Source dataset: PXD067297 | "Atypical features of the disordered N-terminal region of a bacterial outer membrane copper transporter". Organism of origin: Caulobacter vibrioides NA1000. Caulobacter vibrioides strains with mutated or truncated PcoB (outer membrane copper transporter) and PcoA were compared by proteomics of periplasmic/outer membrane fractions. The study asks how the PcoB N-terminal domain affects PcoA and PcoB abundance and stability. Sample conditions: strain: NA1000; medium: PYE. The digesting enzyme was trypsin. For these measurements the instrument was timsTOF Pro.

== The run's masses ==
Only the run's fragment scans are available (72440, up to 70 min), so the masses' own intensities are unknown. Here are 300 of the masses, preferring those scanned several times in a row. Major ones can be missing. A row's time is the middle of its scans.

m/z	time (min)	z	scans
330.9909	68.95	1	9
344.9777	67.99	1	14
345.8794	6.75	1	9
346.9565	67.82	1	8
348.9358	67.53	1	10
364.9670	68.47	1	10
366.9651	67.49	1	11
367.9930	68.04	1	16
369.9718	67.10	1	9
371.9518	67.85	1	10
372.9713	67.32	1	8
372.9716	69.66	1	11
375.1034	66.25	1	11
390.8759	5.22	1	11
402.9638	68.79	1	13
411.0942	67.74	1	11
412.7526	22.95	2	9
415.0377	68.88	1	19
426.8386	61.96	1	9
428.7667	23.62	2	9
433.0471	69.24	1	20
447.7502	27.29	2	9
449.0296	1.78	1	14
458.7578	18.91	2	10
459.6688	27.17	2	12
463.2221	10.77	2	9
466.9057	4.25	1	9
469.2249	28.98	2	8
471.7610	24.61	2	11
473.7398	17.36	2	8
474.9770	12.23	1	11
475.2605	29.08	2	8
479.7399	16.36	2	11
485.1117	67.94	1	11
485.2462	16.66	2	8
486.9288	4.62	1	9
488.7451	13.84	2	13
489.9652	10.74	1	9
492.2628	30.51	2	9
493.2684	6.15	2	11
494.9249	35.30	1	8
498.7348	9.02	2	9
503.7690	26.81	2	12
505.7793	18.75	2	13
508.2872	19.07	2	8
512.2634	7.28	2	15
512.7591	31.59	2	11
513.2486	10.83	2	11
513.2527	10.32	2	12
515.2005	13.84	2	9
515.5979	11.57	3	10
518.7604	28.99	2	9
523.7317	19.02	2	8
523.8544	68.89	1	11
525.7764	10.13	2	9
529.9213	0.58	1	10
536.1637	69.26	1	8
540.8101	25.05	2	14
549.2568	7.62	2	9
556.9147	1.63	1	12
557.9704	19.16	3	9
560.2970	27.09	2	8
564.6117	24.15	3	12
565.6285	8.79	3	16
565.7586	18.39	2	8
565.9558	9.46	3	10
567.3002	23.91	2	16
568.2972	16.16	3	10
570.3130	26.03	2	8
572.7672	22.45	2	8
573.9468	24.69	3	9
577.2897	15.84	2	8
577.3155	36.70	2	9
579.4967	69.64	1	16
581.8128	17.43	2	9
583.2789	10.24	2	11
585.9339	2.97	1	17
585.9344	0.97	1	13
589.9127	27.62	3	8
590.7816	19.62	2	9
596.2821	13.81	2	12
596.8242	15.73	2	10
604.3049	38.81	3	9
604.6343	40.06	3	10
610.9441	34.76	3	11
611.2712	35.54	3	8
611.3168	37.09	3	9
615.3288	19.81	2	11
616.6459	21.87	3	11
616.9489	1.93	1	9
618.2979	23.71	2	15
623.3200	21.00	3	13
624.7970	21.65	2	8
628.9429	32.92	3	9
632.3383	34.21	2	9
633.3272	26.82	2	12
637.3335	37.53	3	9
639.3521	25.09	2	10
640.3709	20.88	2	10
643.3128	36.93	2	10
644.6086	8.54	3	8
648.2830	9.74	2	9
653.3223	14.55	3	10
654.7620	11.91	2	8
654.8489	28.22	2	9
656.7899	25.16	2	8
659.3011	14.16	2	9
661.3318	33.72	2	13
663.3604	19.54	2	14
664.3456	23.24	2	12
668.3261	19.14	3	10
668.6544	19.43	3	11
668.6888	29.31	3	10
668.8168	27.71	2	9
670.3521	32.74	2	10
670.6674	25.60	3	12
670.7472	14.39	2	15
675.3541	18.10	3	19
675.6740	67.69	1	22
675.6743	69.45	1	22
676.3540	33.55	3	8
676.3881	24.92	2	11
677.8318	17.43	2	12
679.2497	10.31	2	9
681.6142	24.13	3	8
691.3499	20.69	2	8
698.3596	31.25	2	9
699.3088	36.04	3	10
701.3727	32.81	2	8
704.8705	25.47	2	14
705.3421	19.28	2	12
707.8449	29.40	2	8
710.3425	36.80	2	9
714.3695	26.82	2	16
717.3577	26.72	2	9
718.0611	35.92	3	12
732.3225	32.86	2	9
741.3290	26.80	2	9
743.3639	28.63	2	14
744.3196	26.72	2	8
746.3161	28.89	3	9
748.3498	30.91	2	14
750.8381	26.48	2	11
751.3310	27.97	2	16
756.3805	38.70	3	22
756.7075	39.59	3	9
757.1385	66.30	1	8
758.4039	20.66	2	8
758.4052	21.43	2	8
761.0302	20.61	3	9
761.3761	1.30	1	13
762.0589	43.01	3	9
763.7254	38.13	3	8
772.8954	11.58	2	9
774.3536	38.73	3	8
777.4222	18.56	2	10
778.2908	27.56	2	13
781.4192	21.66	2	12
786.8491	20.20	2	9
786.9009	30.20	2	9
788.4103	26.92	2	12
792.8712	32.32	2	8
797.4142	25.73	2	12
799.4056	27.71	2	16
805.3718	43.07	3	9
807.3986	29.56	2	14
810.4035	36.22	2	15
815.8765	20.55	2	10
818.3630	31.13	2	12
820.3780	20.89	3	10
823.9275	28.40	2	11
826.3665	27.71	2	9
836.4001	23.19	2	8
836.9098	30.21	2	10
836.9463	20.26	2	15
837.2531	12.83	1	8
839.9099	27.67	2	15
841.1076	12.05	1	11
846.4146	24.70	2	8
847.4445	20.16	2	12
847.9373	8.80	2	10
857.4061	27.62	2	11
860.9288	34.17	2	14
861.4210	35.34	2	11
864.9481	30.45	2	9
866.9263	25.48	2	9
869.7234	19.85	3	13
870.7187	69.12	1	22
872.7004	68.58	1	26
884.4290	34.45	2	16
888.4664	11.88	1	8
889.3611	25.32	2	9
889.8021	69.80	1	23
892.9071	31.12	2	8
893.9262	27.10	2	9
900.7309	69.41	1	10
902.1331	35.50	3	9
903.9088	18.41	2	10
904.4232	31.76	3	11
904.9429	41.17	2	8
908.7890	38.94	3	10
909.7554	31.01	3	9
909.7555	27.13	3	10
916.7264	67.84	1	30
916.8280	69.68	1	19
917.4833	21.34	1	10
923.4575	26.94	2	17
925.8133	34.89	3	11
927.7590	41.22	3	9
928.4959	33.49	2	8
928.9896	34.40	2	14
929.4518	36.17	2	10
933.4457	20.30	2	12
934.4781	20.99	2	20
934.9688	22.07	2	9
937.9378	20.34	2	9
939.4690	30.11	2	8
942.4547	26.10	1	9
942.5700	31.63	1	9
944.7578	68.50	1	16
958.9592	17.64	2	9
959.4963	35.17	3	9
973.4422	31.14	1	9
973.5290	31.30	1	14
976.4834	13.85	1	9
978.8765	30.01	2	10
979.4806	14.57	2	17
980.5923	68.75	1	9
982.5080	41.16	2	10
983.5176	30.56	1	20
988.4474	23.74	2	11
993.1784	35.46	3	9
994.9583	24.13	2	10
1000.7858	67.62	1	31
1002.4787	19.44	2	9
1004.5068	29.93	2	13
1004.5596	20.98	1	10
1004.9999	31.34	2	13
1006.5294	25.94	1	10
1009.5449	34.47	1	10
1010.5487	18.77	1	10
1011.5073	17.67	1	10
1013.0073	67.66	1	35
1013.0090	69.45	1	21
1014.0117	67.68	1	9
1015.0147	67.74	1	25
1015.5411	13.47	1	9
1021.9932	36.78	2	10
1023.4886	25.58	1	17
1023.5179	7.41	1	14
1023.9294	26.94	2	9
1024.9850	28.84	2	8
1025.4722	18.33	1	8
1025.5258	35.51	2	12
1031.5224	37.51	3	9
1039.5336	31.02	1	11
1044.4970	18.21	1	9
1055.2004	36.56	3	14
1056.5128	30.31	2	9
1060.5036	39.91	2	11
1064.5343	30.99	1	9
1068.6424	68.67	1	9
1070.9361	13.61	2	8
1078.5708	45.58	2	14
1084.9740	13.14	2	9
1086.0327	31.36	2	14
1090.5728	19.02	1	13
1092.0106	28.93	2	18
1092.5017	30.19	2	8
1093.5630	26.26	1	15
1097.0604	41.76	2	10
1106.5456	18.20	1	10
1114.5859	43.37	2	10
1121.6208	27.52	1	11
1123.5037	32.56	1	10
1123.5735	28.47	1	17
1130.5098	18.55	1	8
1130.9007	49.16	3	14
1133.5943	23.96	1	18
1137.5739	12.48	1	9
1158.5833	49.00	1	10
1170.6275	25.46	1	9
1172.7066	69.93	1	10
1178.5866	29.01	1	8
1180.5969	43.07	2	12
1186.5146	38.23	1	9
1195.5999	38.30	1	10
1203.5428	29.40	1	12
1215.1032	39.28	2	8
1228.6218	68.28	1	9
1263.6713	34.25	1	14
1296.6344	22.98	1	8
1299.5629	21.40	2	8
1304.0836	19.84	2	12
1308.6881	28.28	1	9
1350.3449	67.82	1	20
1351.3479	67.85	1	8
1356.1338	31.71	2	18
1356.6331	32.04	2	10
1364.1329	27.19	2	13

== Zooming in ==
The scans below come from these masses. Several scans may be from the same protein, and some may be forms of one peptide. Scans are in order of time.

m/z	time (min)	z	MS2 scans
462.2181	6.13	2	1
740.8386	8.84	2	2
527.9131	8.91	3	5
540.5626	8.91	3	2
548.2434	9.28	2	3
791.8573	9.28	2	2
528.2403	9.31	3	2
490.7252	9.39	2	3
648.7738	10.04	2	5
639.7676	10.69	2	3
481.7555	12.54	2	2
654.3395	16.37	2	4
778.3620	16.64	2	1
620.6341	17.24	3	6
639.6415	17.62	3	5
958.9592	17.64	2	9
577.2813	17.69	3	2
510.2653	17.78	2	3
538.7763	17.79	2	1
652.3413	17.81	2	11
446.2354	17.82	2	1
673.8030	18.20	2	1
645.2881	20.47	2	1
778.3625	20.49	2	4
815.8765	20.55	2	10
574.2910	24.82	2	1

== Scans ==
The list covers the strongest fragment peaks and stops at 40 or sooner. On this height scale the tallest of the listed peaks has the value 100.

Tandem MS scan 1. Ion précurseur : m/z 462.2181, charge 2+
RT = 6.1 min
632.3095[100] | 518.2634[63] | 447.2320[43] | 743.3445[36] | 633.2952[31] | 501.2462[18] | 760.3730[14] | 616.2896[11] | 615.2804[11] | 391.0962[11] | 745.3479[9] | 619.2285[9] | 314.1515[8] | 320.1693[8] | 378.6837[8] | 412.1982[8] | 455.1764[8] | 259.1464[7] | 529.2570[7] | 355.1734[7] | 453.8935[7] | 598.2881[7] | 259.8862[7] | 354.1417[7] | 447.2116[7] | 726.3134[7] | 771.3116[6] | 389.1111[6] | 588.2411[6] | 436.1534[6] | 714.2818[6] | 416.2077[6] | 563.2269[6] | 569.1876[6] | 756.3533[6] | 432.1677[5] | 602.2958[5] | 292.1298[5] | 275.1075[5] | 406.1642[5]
Ion assignments:
632.3095 → y7
518.2634 → y6
447.2320 → y5
743.3445 → y8-NH3
501.2462 → y6-NH3
760.3730 → y8
615.2804 → y7-NH3
588.2411 → b6-NH3
292.1298 → b2
275.1075 → b2-NH3
406.1642 → b3
Proposed peptide: YQNAGASGR (confidence 98%)

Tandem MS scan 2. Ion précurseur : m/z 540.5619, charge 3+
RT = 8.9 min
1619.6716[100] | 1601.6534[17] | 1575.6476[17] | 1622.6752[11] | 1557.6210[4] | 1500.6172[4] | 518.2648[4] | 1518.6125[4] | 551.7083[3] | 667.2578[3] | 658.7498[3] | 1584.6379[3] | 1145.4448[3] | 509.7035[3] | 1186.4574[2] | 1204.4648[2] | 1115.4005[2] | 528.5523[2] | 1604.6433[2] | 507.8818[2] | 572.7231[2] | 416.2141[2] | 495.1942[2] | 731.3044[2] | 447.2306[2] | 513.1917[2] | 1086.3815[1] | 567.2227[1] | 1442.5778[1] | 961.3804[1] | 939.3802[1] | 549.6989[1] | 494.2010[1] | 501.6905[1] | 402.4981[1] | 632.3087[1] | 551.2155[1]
Ion assignments: no ion series assigned
Proposed peptide: no reliable match

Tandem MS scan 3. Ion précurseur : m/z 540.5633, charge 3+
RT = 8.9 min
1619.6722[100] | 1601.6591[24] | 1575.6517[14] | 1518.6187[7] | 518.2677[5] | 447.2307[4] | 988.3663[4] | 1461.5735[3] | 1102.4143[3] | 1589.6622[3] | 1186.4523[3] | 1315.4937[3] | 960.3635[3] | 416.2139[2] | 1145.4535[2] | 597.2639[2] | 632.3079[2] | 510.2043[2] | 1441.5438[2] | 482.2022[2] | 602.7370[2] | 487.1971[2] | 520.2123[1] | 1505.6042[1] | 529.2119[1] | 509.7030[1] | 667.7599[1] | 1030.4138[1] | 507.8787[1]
Ion assignments:
1619.6722 → precursor
1518.6187 → y15
518.2677 → y6
447.2307 → y5
988.3663 → b9
1102.4143 → b10
1186.4523 → y12-H2O
1315.4937 → y13-H2O
416.2139 → b4
632.3079 → y7
602.7370 → y12++
Proposed peptide: TGKEADGYQNAGASGR + a potassium ion in place of a proton (+37.956 Da) (site open) (confidence 40%)

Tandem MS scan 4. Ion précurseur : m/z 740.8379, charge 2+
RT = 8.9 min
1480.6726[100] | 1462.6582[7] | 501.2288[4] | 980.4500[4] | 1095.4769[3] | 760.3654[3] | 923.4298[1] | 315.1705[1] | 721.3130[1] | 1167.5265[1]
Ion assignments:
1480.6726 → precursor
501.2288 → b5
980.4500 → y10
1095.4769 → y11
760.3654 → y8
923.4298 → y9
721.3130 → b7
Proposed peptide: GKEADGYQNAGASGR (confidence 90%)

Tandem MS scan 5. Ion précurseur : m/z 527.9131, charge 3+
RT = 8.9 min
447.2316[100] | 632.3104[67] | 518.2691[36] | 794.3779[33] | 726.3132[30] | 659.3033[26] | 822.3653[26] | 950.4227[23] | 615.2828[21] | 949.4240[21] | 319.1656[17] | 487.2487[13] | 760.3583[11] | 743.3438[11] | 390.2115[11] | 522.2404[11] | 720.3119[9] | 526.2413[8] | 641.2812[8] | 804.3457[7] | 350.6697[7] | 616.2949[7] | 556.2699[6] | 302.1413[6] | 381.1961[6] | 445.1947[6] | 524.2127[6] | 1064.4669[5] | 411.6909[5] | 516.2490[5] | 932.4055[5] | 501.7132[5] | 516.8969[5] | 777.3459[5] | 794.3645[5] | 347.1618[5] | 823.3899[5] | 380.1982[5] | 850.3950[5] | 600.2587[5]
Against scan 1, this peptide measures about 658.30 Da heavier. The peaks in common include that scan's y5, y6, y7 and y8. Moved by the same mass: that scan's b2 to 950.4227 (b9 here), b3 to 1064.4669 (b10 here).
Ion assignments:
447.2316 → y5
632.3104 → y7
518.2691 → y6
659.3033 → b7
822.3653 → b8
950.4227 → b9
615.2828 → y7-NH3
487.2487 → b5
760.3583 → y8
743.3438 → y8-NH3
390.2115 → y4
522.2404 → precursor-NH3+++
641.2812 → b7-H2O
804.3457 → b8-H2O
302.1413 → y3-NH3
1064.4669 → b10
411.6909 → b8++
932.4055 → b9-H2O
794.3645 → a8
Proposed peptide: TGKEADGYQNAGASGR (confidence 90%)

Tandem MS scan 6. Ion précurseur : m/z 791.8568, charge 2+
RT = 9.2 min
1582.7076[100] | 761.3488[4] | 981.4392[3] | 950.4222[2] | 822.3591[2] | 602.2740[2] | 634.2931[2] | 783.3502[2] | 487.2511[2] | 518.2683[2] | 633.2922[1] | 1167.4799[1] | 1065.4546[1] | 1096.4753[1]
Compared with scan 5, this peptide measures about 0.98 Da heavier. Recurring here: that scan's b5, b8, b9 and y6. Shifted by that mass: scan 5's b10 to 1065.4546, y7 to 633.2922, y8 to 761.3488.
Ion assignments:
1582.7076 → precursor
761.3488 → y8
981.4392 → y10
950.4222 → b9
822.3591 → b8
602.2740 → b6
783.3502 → precursor-NH3++
487.2511 → b5
518.2683 → y6
633.2922 → y7
1167.4799 → y12
1065.4546 → b10
1096.4753 → y11
Proposed peptide: TGKEADGYQN[Deamidated]AGASGR (confidence 90%)

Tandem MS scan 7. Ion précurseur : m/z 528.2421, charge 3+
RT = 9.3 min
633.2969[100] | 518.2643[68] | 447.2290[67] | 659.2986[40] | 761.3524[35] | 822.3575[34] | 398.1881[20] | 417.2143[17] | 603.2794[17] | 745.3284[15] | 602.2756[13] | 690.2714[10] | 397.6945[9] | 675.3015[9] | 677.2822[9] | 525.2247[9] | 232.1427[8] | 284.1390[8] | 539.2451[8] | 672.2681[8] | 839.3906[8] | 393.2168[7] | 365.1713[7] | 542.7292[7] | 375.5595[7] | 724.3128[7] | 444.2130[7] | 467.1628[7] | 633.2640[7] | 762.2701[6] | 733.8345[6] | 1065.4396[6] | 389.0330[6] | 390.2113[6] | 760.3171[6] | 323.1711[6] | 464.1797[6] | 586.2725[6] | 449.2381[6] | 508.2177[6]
Same neutral mass as scan 6, at another charge and at about the same time. Recurring here: scan 6's b6, b8, b10, y6, y7 and y8.
Ion assignments:
633.2969 → y7
518.2643 → y6
447.2290 → y5
659.2986 → b7
761.3524 → y8
822.3575 → b8
602.2756 → b6
232.1427 → y2
1065.4396 → b10
390.2113 → y4
464.1797 → internal DGYQ
Proposed peptide: TGKEADGYQN[Deamidated]AGASGR (confidence 95%)

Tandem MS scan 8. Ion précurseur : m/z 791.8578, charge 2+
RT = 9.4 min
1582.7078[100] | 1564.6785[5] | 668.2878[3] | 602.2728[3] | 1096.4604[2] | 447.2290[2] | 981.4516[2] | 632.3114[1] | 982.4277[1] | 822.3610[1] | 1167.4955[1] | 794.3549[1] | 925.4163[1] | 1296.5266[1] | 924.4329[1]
Same precursor as scan 6 and at about the same time. A modification may sit on another residue here, which would move the fragments between the two sites. The peaks in common include that scan's b6, b8, y10, y11 and y12.
Ion assignments:
1582.7078 → precursor
602.2728 → b6
1096.4604 → y11
447.2290 → y5
981.4516 → y10
632.3114 → y7
822.3610 → b8
1167.4955 → y12
1296.5266 → y13
924.4329 → y9
Proposed peptide: TGKEADGYQ[Deamidated]NAGASGR (confidence 85%)

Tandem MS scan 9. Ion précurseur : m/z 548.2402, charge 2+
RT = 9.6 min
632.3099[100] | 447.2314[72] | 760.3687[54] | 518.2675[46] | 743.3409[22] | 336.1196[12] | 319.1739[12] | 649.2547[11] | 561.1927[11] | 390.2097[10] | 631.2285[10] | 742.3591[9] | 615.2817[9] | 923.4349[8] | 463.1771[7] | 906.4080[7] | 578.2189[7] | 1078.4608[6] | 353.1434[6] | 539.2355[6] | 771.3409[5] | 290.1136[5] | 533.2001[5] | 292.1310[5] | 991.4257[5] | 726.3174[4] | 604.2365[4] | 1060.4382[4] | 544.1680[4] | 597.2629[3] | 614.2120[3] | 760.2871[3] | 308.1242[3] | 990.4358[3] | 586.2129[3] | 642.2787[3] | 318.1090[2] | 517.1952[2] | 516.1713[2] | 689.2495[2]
Against scan 1, this peptide measures about 172.04 Da heavier. The peaks in common include scan 1's y5, y6, y7 and y8. Moved by the same mass: that scan's b3 to 578.2189 (b5 here).
Ion assignments:
632.3099 → y7
447.2314 → y5
760.3687 → y8
518.2675 → y6
743.3409 → y8-NH3
336.1196 → b3
319.1739 → y3
649.2547 → b6
561.1927 → b5-NH3
390.2097 → y4
742.3591 → y8-H2O
615.2817 → y7-NH3
923.4349 → y9
906.4080 → y9-NH3
578.2189 → b5
539.2355 → precursor-H2O++
292.1310 → internal YQ
760.2871 → b8-NH3
308.1242 → a3
318.1090 → b3-H2O
689.2495 → b7-NH3
Proposed peptide: DGYQNAGASGR (confidence 99%)

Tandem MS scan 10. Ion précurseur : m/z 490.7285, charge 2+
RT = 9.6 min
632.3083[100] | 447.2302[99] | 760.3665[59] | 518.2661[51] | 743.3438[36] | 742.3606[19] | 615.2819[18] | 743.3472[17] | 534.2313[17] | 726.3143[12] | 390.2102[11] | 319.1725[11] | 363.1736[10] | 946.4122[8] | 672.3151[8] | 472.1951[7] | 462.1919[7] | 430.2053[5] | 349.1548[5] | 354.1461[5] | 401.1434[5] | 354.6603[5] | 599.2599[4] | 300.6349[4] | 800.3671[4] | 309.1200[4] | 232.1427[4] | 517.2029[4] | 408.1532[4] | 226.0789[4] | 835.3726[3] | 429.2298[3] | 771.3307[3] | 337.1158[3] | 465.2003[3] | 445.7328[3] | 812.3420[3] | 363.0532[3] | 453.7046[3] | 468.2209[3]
Relative to scan 1, this peptide measures about 57.02 Da heavier. Shared peaks include scan 1's y5, y6, y7 and y8. Shifted by that mass: scan 1's b2 to 349.1548 (b3 here).
Ion assignments:
632.3083 → y7
447.2302 → y5
760.3665 → y8
518.2661 → y6
743.3438 → y8-NH3
742.3606 → y8-H2O
615.2819 → y7-NH3
534.2313 → b5
390.2102 → y4
319.1725 → y3
430.2053 → y5-NH3
349.1548 → b3
232.1427 → y2
517.2029 → b5-NH3
453.7046 → y9-NH3++
Proposed peptide: GYQNAGASGR (confidence 99%)

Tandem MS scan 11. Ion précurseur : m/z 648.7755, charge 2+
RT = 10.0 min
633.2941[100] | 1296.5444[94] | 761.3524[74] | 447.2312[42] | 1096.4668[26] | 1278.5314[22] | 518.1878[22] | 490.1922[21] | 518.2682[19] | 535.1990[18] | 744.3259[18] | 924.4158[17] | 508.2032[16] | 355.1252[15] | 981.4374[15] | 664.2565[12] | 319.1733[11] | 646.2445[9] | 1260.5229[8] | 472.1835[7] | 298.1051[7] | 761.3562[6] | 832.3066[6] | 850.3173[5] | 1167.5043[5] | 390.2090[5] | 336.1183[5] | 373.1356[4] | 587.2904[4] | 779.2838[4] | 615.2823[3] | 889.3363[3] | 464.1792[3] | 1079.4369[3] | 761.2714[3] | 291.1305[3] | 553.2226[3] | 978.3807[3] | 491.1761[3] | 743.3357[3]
Relative to scan 6, this peptide measures about 286.16 Da lighter. The peaks in common include scan 6's y6, y7, y8, y10, y11 and y12. Moved by the same mass: that scan's b9 to 664.2565 (b6 here), b10 to 779.2838 (b7 here).
Ion assignments:
633.2941 → y7
1296.5444 → precursor
761.3524 → y8
447.2312 → y5
1096.4668 → y11
518.1878 → b5-H2O
518.2682 → y6
744.3259 → y8-NH3
924.4158 → y9
355.1252 → b4-H2O
981.4374 → y10
664.2565 → b6
319.1733 → y3
646.2445 → b6-H2O
298.1051 → b3-H2O
832.3066 → b8-H2O
850.3173 → b8
1167.5043 → y12
390.2090 → y4
336.1183 → internal DGY
373.1356 → b4
779.2838 → b7
615.2823 → y7-H2O
889.3363 → b9-H2O
464.1792 → internal DGYQ
1079.4369 → y11-NH3
761.2714 → b7-H2O
978.3807 → b10
743.3357 → y8-H2O
Proposed peptide: EADGYQN[Deamidated]AGASGR (confidence 99%)

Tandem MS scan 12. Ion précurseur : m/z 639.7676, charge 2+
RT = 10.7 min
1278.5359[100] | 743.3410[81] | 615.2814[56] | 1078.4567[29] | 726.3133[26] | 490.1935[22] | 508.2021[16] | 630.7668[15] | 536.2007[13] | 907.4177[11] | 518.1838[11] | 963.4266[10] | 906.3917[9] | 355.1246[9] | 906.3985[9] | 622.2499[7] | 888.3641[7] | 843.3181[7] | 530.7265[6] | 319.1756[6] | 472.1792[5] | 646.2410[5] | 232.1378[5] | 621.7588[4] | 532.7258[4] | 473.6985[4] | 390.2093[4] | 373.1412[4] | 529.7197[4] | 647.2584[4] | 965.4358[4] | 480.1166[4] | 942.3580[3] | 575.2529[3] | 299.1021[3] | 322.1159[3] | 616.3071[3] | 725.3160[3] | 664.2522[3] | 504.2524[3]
Compared with scan 11, the neutral mass is about 18.02 Da lighter. Recurring here: scan 11's b4, b6, y3 and y4. Shifted by that mass: that scan's y7 to 615.2814, y8 to 743.3410, y9 to 906.3985, y10 to 963.4266, y11 to 1078.4567.
Ion assignments:
1278.5359 → precursor
743.3410 → y8
615.2814 → y7
1078.4567 → y11
726.3133 → y8-NH3
508.2021 → a5
630.7668 → precursor-H2O++
536.2007 → b5
518.1838 → b5-H2O
963.4266 → y10
355.1246 → b4-H2O
906.3985 → y9
530.7265 → y11-H2O++
319.1756 → y3
646.2410 → b6-H2O
232.1378 → y2
473.6985 → y10-NH3++
390.2093 → y4
373.1412 → b4
942.3580 → b10-H2O
575.2529 → y12++
664.2522 → b6
Proposed peptide: EADGYQN[Ammonia-loss]AGASGR (confidence 70%)

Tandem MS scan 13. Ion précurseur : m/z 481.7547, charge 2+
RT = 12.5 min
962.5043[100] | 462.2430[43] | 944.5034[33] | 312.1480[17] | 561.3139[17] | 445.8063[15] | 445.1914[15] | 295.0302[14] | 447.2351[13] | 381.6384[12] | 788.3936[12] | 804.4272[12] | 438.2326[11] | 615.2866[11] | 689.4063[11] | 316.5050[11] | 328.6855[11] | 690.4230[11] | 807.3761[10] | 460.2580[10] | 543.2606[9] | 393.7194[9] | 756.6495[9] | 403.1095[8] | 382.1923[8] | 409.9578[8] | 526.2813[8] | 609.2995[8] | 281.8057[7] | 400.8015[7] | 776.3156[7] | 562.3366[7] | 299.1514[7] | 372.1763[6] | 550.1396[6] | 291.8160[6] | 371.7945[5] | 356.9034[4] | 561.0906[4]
Ion assignments:
962.5043 → precursor
462.2430 → y3
561.3139 → y4
788.3936 → b7
804.4272 → y6
689.4063 → y5
393.7194 → y6-H2O++
Proposed peptide: ASDKVTWR (confidence 99%)

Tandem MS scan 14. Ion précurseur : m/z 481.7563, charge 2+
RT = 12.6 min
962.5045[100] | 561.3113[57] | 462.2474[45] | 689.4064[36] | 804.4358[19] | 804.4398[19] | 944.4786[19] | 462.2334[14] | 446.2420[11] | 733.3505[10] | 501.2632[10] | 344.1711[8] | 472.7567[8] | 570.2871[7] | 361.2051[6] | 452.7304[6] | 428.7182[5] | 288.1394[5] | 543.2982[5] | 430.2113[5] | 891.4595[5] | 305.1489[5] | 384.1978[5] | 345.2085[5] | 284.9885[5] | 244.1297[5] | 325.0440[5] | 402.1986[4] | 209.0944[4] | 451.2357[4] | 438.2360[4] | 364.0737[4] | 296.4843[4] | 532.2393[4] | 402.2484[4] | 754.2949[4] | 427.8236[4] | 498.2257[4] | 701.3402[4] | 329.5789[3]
Same precursor as scan 13 and at about the same time. The peaks in common include scan 13's y3, y4, y5 and y6.
Ion assignments:
962.5045 → precursor
561.3113 → y4
462.2474 → y3
689.4064 → y5
804.4358 → y6
446.2420 → y7++
501.2632 → b5
344.1711 → y2-NH3
472.7567 → precursor-H2O++
361.2051 → y2
543.2982 → y4-H2O
891.4595 → y7
345.2085 → y5++
244.1297 → internal DK
402.1986 → b4
Proposed peptide: ASDKVTWR (confidence 99%)

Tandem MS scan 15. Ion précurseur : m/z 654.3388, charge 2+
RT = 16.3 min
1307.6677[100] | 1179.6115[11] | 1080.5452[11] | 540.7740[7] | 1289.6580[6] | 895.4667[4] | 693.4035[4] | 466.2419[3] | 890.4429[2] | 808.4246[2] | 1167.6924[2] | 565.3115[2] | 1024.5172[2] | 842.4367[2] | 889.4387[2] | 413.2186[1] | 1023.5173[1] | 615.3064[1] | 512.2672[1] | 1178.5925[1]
Ion assignments:
1307.6677 → precursor
1179.6115 → y11
1080.5452 → y10
540.7740 → y10++
895.4667 → y7
693.4035 → y5
466.2419 → y3
808.4246 → y6
565.3115 → y4
842.4367 → b10
413.2186 → b6
1023.5173 → y9
512.2672 → y9++
Proposed peptide: GAVGGASDKVTW[Trp->Kynurenin]R (confidence 85%)

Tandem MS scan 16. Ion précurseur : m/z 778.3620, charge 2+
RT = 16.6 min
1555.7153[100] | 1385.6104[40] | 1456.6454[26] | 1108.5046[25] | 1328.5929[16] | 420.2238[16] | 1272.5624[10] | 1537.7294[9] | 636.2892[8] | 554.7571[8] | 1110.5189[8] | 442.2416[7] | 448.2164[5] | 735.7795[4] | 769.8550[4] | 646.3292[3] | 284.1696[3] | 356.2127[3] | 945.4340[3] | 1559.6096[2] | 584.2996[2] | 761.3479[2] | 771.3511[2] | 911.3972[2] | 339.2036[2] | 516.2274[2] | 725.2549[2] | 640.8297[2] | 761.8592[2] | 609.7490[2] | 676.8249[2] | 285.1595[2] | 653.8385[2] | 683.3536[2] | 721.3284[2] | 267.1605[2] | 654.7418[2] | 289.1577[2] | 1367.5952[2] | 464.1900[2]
Ion assignments:
1555.7153 → precursor
1385.6104 → y13
1456.6454 → y14
1108.5046 → y10
1328.5929 → y12
420.2238 → a5
1272.5624 → b13
636.2892 → y11++
554.7571 → y10++
442.2416 → y4
448.2164 → b5
769.8550 → precursor-NH3++
646.3292 → y6
284.1696 → y2
945.4340 → y9
761.3479 → y7
285.1595 → b4
1367.5952 → y13-H2O
Proposed peptide: VAGGYYT[Dehydrated]TDGFSAHK (confidence 40%); or VAGGYYTT[Dehydrated]DGFSAHK (confidence 40%)
Too few site-determining ions to place the modification firmly.

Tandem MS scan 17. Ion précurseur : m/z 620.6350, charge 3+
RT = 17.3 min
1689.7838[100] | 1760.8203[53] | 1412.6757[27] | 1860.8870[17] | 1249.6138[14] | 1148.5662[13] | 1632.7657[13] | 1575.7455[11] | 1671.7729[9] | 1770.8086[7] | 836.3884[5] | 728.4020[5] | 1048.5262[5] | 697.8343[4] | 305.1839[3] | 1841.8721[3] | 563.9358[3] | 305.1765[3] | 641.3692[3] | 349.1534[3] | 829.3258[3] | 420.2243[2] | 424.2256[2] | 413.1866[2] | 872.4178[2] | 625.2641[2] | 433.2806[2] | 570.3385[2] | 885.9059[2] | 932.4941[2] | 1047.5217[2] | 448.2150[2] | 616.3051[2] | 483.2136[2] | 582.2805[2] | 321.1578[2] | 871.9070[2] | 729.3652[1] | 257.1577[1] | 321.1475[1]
Ion assignments:
1689.7838 → y16
1760.8203 → y17
1412.6757 → y13
1249.6138 → y12
1148.5662 → y11
1632.7657 → y15
1575.7455 → y14
1671.7729 → y16-H2O
836.3884 → y16-H2O++
728.4020 → y7
697.8343 → y13-H2O++
305.1839 → y3
563.9358 → y16+++
641.3692 → y6
420.2243 → a5
433.2806 → y4
570.3385 → y5
932.4941 → y9
1047.5217 → y10
448.2150 → b5
616.3051 → y12-H2O++
871.9070 → y17-H2O++
Proposed peptide: VAGGYYTTDGFSAHKTGK (confidence 99%)

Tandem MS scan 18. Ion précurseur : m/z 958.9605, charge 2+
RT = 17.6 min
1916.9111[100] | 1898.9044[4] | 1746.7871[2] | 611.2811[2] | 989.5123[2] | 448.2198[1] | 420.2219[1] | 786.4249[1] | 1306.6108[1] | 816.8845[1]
Ion assignments:
1916.9111 → precursor
1746.7871 → y16
611.2811 → b6
989.5123 → y9
448.2198 → b5
420.2219 → a5
816.8845 → y14++
Proposed peptide: VAGGYYTTDGFSAHK[Carbamidomethyl]TGK (confidence 30%); or VAGGYYTTDGFSAH[Carbamidomethyl]KTGK (confidence 5%)
Too few site-determining ions to place the modification firmly.

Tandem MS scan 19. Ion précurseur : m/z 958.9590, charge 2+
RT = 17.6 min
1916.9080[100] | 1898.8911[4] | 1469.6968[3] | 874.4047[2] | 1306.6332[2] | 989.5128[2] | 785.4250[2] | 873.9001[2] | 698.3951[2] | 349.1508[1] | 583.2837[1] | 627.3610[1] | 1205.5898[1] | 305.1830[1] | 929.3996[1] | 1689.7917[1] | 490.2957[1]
Ion assignments:
1916.9080 → precursor
1469.6968 → y13
874.4047 → y16++ isotope
1306.6332 → y12
989.5128 → y9
785.4250 → y7
873.9001 → y16++
698.3951 → y6
627.3610 → y5
1205.5898 → y11
305.1830 → y3
1689.7917 → y15
490.2957 → y4
Proposed peptide: VAGGYYTTDGFSAHK[Carbamidomethyl]TGK (confidence 40%)

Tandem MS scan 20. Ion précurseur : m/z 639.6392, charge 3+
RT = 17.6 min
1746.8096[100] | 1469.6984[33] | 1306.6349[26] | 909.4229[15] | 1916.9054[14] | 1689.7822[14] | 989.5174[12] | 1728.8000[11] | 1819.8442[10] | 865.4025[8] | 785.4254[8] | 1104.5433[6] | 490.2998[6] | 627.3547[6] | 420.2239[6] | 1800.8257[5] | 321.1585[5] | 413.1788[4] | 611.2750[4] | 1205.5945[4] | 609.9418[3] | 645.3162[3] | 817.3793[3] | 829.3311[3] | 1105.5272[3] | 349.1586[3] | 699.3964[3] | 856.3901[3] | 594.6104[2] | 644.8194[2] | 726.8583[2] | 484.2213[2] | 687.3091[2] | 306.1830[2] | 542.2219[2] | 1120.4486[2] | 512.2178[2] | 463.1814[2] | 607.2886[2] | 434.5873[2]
Against scan 17, the neutral mass is about 57.01 Da heavier. Shifted by that mass: scan 17's y4 to 490.2998, y5 to 627.3547, y7 to 785.4254, y9 to 989.5174, y10 to 1104.5433.
Ion assignments:
1746.8096 → y16
1469.6984 → y13
1306.6349 → y12
909.4229 → y17++
1916.9054 → precursor
1689.7822 → y15
989.5174 → y9
1728.8000 → y16-H2O
865.4025 → y16-NH3++
785.4254 → y7
1104.5433 → y10
490.2998 → y4
627.3547 → y5
1800.8257 → y17-NH3
611.2750 → b6
1205.5945 → y11
645.3162 → y12-NH3++
644.8194 → y12-H2O++
Proposed peptide: VAGGYYTTDGFSAHK[Carbamidomethyl]TGK (confidence 65%); or VAGGYYTTDGFSAHKTGK[Carbamidomethyl] (confidence 5%)
Too few site-determining ions to place the modification firmly.

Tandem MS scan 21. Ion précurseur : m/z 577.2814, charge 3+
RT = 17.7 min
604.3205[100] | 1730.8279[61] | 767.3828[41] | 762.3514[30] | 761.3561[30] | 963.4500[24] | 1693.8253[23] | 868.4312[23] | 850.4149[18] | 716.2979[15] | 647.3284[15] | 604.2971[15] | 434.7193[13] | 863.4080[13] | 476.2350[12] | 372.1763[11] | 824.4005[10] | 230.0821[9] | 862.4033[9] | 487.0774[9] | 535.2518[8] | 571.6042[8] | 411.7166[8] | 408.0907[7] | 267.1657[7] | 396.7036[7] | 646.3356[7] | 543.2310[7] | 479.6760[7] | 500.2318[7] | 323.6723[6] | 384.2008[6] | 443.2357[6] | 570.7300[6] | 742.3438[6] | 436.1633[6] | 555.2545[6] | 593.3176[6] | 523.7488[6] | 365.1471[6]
Ion assignments:
604.3205 → b6
767.3828 → b7
761.3561 → y7
963.4500 → y9
868.4312 → b8
850.4149 → b8-H2O
434.7193 → b8++
476.2350 → b9-H2O++
372.1763 → y7-H2O++
862.4033 → y8
571.6042 → precursor-NH3+++
646.3356 → y6
323.6723 → y6++
384.2008 → b7++
555.2545 → y10-NH3++
Proposed peptide: RVAGGYYTTDGFSAHK (confidence 90%)

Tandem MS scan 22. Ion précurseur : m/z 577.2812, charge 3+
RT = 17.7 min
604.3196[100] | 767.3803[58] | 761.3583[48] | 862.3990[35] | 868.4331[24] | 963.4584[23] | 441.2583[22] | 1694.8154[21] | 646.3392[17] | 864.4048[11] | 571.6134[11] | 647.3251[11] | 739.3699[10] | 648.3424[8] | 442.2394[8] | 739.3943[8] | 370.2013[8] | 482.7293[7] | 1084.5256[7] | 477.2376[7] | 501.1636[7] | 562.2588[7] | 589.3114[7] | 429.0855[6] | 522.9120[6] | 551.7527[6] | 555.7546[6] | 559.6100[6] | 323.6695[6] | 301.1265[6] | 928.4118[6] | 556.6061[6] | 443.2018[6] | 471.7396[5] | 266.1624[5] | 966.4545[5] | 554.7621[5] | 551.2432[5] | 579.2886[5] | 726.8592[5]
Same precursor as scan 21 and at about the same time. Recurring here: that scan's b6, b7, b8, y6, y6++, y7, y8 and y9.
Ion assignments:
604.3196 → b6
767.3803 → b7
761.3583 → y7
862.3990 → y8
868.4331 → b8
963.4584 → y9
441.2583 → b5
646.3392 → y6
571.6134 → precursor-NH3+++
442.2394 → y4
739.3943 → a7
1084.5256 → b10
562.2588 → b11-H2O++
589.3114 → y5
323.6695 → y6++
443.2018 → internal FSAH
266.1624 → y2-H2O
554.7621 → y10-H2O++
Proposed peptide: RVAGGYYTTDGFSAHK (confidence 99%)

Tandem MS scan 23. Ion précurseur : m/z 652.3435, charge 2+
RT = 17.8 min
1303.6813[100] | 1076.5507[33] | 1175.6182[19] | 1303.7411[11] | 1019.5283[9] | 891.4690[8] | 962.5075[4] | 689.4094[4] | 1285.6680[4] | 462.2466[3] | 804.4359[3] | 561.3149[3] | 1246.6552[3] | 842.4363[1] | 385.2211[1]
Compared with scan 15, the neutral mass is about 3.99 Da lighter. Recurring here: scan 15's b10. Moved by the same mass: that scan's y3 to 462.2466, y4 to 561.3149, y5 to 689.4094, y6 to 804.4359, y7 to 891.4690.
Ion assignments:
1303.6813 → precursor
1076.5507 → y10
1175.6182 → y11
1019.5283 → y9
891.4690 → y7
962.5075 → y8
689.4094 → y5
462.2466 → y3
804.4359 → y6
561.3149 → y4
1246.6552 → y12
842.4363 → b10
Proposed peptide: GAVGGASDKVTWR (confidence 99%)

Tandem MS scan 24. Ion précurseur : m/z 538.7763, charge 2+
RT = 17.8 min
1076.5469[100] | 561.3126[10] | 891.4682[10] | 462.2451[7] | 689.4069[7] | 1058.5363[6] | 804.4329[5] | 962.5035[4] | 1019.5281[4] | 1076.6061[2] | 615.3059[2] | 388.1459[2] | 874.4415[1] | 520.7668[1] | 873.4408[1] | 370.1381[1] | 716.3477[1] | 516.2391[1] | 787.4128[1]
Relative to scan 14, this peptide measures about 114.04 Da heavier. Recurring here: that scan's y3, y4, y5, y6 and y7. Moved by the same mass: that scan's b4 to 516.2391 (b6 here), b5 to 615.3059 (b7 here).
Ion assignments:
1076.5469 → precursor
561.3126 → y4
891.4682 → y7
462.2451 → y3
689.4069 → y5
804.4329 → y6
962.5035 → y8
1019.5281 → y9
615.3059 → b7
388.1459 → b5
874.4415 → y7-NH3
370.1381 → b5-H2O
516.2391 → b6
787.4128 → y6-NH3
Proposed peptide: GGASDKVTWR (confidence 99%)

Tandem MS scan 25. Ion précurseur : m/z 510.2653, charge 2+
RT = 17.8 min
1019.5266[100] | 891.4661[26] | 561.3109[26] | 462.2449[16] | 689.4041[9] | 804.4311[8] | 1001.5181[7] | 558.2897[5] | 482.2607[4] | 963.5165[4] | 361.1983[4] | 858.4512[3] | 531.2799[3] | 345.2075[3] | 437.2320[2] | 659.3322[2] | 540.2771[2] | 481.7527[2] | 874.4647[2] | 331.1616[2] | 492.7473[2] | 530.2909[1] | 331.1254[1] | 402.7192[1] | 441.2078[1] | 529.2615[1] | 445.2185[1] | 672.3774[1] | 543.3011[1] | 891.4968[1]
Relative to scan 14, this peptide measures about 57.02 Da heavier. The peaks in common include that scan's y2, y3, y4, y5, y5++, y6 and y7. Shifted by that mass: that scan's b5 to 558.2897 (b6 here).
Ion assignments:
1019.5266 → precursor
891.4661 → y7
561.3109 → y4
462.2449 → y3
689.4041 → y5
804.4311 → y6
558.2897 → b6
361.1983 → y2
345.2075 → y5++
437.2320 → y7-H2O++
659.3322 → b7
540.2771 → b6-H2O
481.7527 → y8++
331.1616 → internal SDK
530.2909 → a6
331.1254 → b4
402.7192 → y6++
441.2078 → b5-H2O
445.2185 → y3-NH3
672.3774 → y5-NH3
543.3011 → y4-H2O
Proposed peptide: GASDKVTWR (confidence 99%)

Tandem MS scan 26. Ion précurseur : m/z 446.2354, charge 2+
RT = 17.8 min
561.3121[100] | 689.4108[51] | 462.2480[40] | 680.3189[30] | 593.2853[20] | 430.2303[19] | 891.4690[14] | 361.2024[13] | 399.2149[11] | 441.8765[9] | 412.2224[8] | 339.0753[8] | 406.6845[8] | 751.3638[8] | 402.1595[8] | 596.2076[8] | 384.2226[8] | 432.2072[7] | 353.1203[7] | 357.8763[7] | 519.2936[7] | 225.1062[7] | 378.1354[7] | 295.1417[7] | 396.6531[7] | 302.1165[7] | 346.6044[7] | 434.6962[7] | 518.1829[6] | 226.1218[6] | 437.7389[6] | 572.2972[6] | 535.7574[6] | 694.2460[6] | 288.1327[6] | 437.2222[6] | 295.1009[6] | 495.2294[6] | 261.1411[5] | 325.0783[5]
Compared with scan 13, the neutral mass is about 71.04 Da lighter. Recurring here: that scan's y3, y4 and y5.
Ion assignments:
561.3121 → y4
689.4108 → y5
462.2480 → y3
430.2303 → b4
891.4690 → precursor
361.2024 → y2
412.2224 → b4-H2O
288.1327 → internal TW
Proposed peptide: SDKVTWR (confidence 98%)

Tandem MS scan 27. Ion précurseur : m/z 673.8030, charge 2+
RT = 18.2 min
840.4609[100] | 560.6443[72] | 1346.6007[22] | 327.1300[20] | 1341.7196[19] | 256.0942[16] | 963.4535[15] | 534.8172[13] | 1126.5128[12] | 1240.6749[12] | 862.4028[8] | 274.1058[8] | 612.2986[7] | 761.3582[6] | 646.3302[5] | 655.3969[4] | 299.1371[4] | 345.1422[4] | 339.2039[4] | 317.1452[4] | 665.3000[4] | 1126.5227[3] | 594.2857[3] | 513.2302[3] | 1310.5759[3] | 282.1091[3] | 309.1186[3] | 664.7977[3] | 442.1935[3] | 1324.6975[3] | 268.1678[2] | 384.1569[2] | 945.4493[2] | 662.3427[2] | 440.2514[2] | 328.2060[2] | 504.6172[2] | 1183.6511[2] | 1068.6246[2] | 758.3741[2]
Relative to scan 22, the neutral mass is about 383.23 Da lighter. The peaks in common include scan 22's y6, y7, y8 and y9. Shifted by that mass: that scan's b7 to 384.1569 (b3 here).
Ion assignments:
1346.6007 → precursor
963.4535 → y9
1126.5128 → y10
862.4028 → y8
761.3582 → y7
646.3302 → y6
665.3000 → precursor-H2O++ isotope
664.7977 → precursor-H2O++
384.1569 → b3
945.4493 → y9-H2O
Proposed peptide: GYYTTDGFSAHK (confidence 90%)

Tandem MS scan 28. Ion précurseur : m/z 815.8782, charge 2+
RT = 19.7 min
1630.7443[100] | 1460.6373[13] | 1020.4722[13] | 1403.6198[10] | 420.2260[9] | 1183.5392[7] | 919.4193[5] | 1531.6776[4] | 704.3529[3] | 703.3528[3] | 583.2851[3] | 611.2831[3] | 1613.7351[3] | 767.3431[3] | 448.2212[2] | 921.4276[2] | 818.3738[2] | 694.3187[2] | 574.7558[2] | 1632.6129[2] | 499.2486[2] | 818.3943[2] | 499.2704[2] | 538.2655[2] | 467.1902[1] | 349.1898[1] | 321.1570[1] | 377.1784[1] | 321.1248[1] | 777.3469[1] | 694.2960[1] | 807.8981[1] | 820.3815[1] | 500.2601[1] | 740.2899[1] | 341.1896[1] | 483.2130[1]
Compared with scan 17, this peptide measures about 229.14 Da lighter. The peaks in common include that scan's b5. Moved by the same mass: scan 17's y5 to 341.1896 (y2 here), y7 to 499.2704 (y4 here), y9 to 703.3528 (y6 here), y10 to 818.3738 (y7 here), y11 to 919.4193 (y8 here).
Ion assignments:
1630.7443 → precursor
1460.6373 → y13
1020.4722 → y9
1403.6198 → y12
420.2260 → a5
1183.5392 → y10
919.4193 → y8
1531.6776 → y14
703.3528 → y6
583.2851 → a6
611.2831 → b6
448.2212 → b5
818.3738 → y7
694.3187 → b7-H2O
499.2704 → y4
341.1896 → y2
Proposed peptide: VAGGYYTTDGFSAH[Carbamidomethyl]K (confidence 50%); or VAGGYYTTDGFSAHK[Carbamidomethyl] (confidence 25%)
Too few site-determining ions to place the modification firmly.

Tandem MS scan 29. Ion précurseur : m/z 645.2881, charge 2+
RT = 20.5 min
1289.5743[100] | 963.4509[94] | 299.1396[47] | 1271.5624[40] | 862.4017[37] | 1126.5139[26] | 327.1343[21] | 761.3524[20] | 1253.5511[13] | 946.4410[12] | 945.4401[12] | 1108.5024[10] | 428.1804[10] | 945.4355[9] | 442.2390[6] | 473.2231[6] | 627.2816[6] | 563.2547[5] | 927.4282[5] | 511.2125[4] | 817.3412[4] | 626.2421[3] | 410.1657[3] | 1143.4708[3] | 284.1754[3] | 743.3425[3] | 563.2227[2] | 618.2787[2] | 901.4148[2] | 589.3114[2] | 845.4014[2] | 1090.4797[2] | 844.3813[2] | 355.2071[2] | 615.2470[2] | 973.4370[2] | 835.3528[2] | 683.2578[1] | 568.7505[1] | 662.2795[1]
Against scan 27, this peptide measures about 57.03 Da lighter. The peaks in common include scan 27's y7, y8, y9 and y10. Shifted by that mass: scan 27's b3 to 327.1343 (b2 here), y6 to 589.3114 (y5 here).
Ion assignments:
1289.5743 → precursor
963.4509 → y9
299.1396 → a2
862.4017 → y8
1126.5139 → y10
327.1343 → b2
761.3524 → y7
946.4410 → y9-H2O isotope
945.4401 → y9-H2O
1108.5024 → y10-H2O
428.1804 → b3
442.2390 → y4
473.2231 → y9-H2O++
511.2125 → b4-H2O
626.2421 → b5-H2O
410.1657 → b3-H2O
1143.4708 → b10
743.3425 → y7-H2O
589.3114 → y5
355.2071 → y3
683.2578 → b6-H2O
Proposed peptide: YYTTDGFSAHK (confidence 99%)

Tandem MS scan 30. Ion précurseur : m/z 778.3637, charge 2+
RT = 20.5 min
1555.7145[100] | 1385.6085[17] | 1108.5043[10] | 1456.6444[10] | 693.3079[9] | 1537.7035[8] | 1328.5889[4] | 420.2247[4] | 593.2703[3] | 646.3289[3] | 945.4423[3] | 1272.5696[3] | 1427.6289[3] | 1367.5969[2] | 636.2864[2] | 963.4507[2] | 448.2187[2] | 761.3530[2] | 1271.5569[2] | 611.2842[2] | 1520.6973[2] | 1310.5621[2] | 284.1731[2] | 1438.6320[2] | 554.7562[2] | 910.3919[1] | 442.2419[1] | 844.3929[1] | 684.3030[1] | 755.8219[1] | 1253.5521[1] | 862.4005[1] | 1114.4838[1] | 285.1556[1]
Compared with scan 22, the neutral mass is about 174.11 Da lighter. Recurring here: scan 22's y4, y6, y7 and y8.
Ion assignments:
1555.7145 → precursor
1385.6085 → y13
1108.5043 → y10
1456.6444 → y14
693.3079 → y13++
1328.5889 → y12
420.2247 → a5
593.2703 → b6-H2O
646.3289 → y6
945.4423 → y9
1272.5696 → y11 isotope
1367.5969 → y13-H2O
636.2864 → y11++
448.2187 → b5
761.3530 → y7
1271.5569 → y11
611.2842 → b6
284.1731 → y2
1438.6320 → y14-H2O
554.7562 → y10++
910.3919 → b9
442.2419 → y4
844.3929 → y8-H2O
684.3030 → y13-H2O++
1253.5521 → y11-H2O
862.4005 → y8
1114.4838 → b11
285.1556 → b4
Proposed peptide: VAGGYYT[Dehydrated]TDGFSAHK (confidence 70%); or VAGGYYTT[Dehydrated]DGFSAHK (confidence 15%)
Too few site-determining ions to place the modification firmly.

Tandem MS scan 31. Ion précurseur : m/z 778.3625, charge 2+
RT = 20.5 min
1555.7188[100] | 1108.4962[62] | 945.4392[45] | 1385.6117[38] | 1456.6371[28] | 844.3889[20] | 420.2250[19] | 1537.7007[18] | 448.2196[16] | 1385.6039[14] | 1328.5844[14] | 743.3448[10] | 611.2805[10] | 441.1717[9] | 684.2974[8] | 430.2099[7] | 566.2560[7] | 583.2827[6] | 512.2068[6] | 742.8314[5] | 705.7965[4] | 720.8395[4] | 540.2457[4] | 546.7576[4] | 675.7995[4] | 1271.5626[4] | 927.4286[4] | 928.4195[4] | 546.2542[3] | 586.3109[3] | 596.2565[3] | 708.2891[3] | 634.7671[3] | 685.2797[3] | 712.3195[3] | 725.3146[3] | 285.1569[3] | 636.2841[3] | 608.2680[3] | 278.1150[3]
Ion assignments:
1555.7188 → precursor
1108.4962 → y10
945.4392 → y9
1385.6117 → y13
1456.6371 → y14
844.3889 → y8
420.2250 → a5
448.2196 → b5
1328.5844 → y12
743.3448 → y7
611.2805 → b6
441.1717 → internal GGYY
684.2974 → y13-H2O++
430.2099 → b5-H2O
583.2827 → a6
1271.5626 → y11
927.4286 → y9-H2O
928.4195 → y9-NH3
712.3195 → b7
285.1569 → b4
636.2841 → y11++
Proposed peptide: VAGGYYTTD[Dehydrated]GFSAHK (confidence 45%); or VAGGYYTTDGFS[Dehydrated]AHK (confidence 30%); or VAGGYYTT[Dehydrated]DGFSAHK (confidence 5%)
Too few site-determining ions to place the modification firmly.

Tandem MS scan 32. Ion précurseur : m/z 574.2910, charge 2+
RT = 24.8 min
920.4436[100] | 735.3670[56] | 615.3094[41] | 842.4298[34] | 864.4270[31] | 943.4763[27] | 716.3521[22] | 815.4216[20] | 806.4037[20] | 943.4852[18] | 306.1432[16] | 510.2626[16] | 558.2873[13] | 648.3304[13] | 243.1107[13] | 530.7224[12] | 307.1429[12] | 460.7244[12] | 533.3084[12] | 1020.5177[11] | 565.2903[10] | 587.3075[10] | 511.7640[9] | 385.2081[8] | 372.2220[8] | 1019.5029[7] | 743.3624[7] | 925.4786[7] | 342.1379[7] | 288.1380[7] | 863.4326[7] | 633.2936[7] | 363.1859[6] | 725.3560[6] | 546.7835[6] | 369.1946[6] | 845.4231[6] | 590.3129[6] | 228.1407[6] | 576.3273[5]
Relative to scan 23, this peptide measures about 156.10 Da lighter. The peaks in common include scan 23's b10. Moved by the same mass: scan 23's y3 to 306.1432 (y2 here), y5 to 533.3084 (y4 here), y6 to 648.3304 (y5 here), y7 to 735.3670 (y6 here), y8 to 806.4037 (y7 here).
Ion assignments:
920.4436 → y9
735.3670 → y6
842.4298 → b10
806.4037 → y7
943.4852 → b11
306.1432 → y2
510.2626 → y10++
648.3304 → y5
460.7244 → y9++
533.3084 → y4
565.2903 → precursor-H2O++
1019.5029 → y10
743.3624 → b9
925.4786 → b11-H2O
288.1380 → y2-H2O
863.4326 → y8
363.1859 → b9-H2O++
725.3560 → b9-H2O
845.4231 → y8-H2O
Proposed peptide: GAVGGASDKVTW (confidence 99%)

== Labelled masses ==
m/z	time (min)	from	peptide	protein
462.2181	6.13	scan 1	YQNAGASGR	Vitamin B12 receptor (A0A0H3C7I0)
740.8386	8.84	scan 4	GKEADGYQNAGASGR	Vitamin B12 receptor (A0A0H3C7I0)
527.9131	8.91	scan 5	TGKEADGYQNAGASGR	Vitamin B12 receptor (A0A0H3C7I0)
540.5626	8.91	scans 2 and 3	TGKEADGYQNAGASGR + a potassium ion in place of a proton (+37.956 Da) (site open) (only a guess)	Vitamin B12 receptor (A0A0H3C7I0), if the peptide is right
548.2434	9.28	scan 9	DGYQNAGASGR	Vitamin B12 receptor (A0A0H3C7I0)
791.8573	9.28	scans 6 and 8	TGKEADGYQN[Deamidated]AGASGR	Vitamin B12 receptor (A0A0H3C7I0)
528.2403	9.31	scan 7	TGKEADGYQN[Deamidated]AGASGR	Vitamin B12 receptor (A0A0H3C7I0)
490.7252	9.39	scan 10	GYQNAGASGR	Vitamin B12 receptor (A0A0H3C7I0)
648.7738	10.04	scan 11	EADGYQN[Deamidated]AGASGR	Vitamin B12 receptor (A0A0H3C7I0)
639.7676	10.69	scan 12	EADGYQN[Ammonia-loss]AGASGR (uncertain)	Vitamin B12 receptor (A0A0H3C7I0), if the peptide is right
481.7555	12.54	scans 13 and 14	ASDKVTWR	Vitamin B12 receptor (A0A0H3C7I0)
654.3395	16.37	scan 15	GAVGGASDKVTW[Trp->Kynurenin]R	Vitamin B12 receptor (A0A0H3C7I0)
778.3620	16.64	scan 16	VAGGYYT[Dehydrated]TDGFSAHK (site uncertain)	Vitamin B12 receptor (A0A0H3C7I0)
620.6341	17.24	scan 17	VAGGYYTTDGFSAHKTGK	Vitamin B12 receptor (A0A0H3C7I0)
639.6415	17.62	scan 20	VAGGYYTTDGFSAHK[Carbamidomethyl]TGK (uncertain)	Vitamin B12 receptor (A0A0H3C7I0), if the peptide is right
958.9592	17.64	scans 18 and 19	VAGGYYTTDGFSAHK[Carbamidomethyl]TGK (only a guess)	Vitamin B12 receptor (A0A0H3C7I0), if the peptide is right
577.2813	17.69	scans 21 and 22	RVAGGYYTTDGFSAHK	Vitamin B12 receptor (A0A0H3C7I0)
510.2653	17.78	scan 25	GASDKVTWR	Vitamin B12 receptor (A0A0H3C7I0)
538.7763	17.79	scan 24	GGASDKVTWR	Vitamin B12 receptor (A0A0H3C7I0)
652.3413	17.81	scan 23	GAVGGASDKVTWR	Vitamin B12 receptor (A0A0H3C7I0)
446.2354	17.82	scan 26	SDKVTWR	Vitamin B12 receptor (A0A0H3C7I0)
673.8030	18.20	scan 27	GYYTTDGFSAHK	Vitamin B12 receptor (A0A0H3C7I0)
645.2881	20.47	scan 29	YYTTDGFSAHK	Vitamin B12 receptor (A0A0H3C7I0)
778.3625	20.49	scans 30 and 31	VAGGYYT[Dehydrated]TDGFSAHK (site uncertain)	Vitamin B12 receptor (A0A0H3C7I0)
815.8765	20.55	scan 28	VAGGYYTTDGFSAH[Carbamidomethyl]K (uncertain)	Vitamin B12 receptor (A0A0H3C7I0), if the peptide is right
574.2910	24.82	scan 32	GAVGGASDKVTW	Vitamin B12 receptor (A0A0H3C7I0)

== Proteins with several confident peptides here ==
- Scans 1, 4, 5, 6, 7, 8, 9, 10, 11, 13, 14, 15, 16, 17, 21, 22, 23, 24, 25, 26, 27, 29, 30 and 32: 17 peptides of Vitamin B12 receptor (CCNA_01826, A0A0H3C7I0). These scans cover residues 193-236 of its 650 residues. Scans 3, 12, 18, 19, 20, 28 and 31 may belong here too.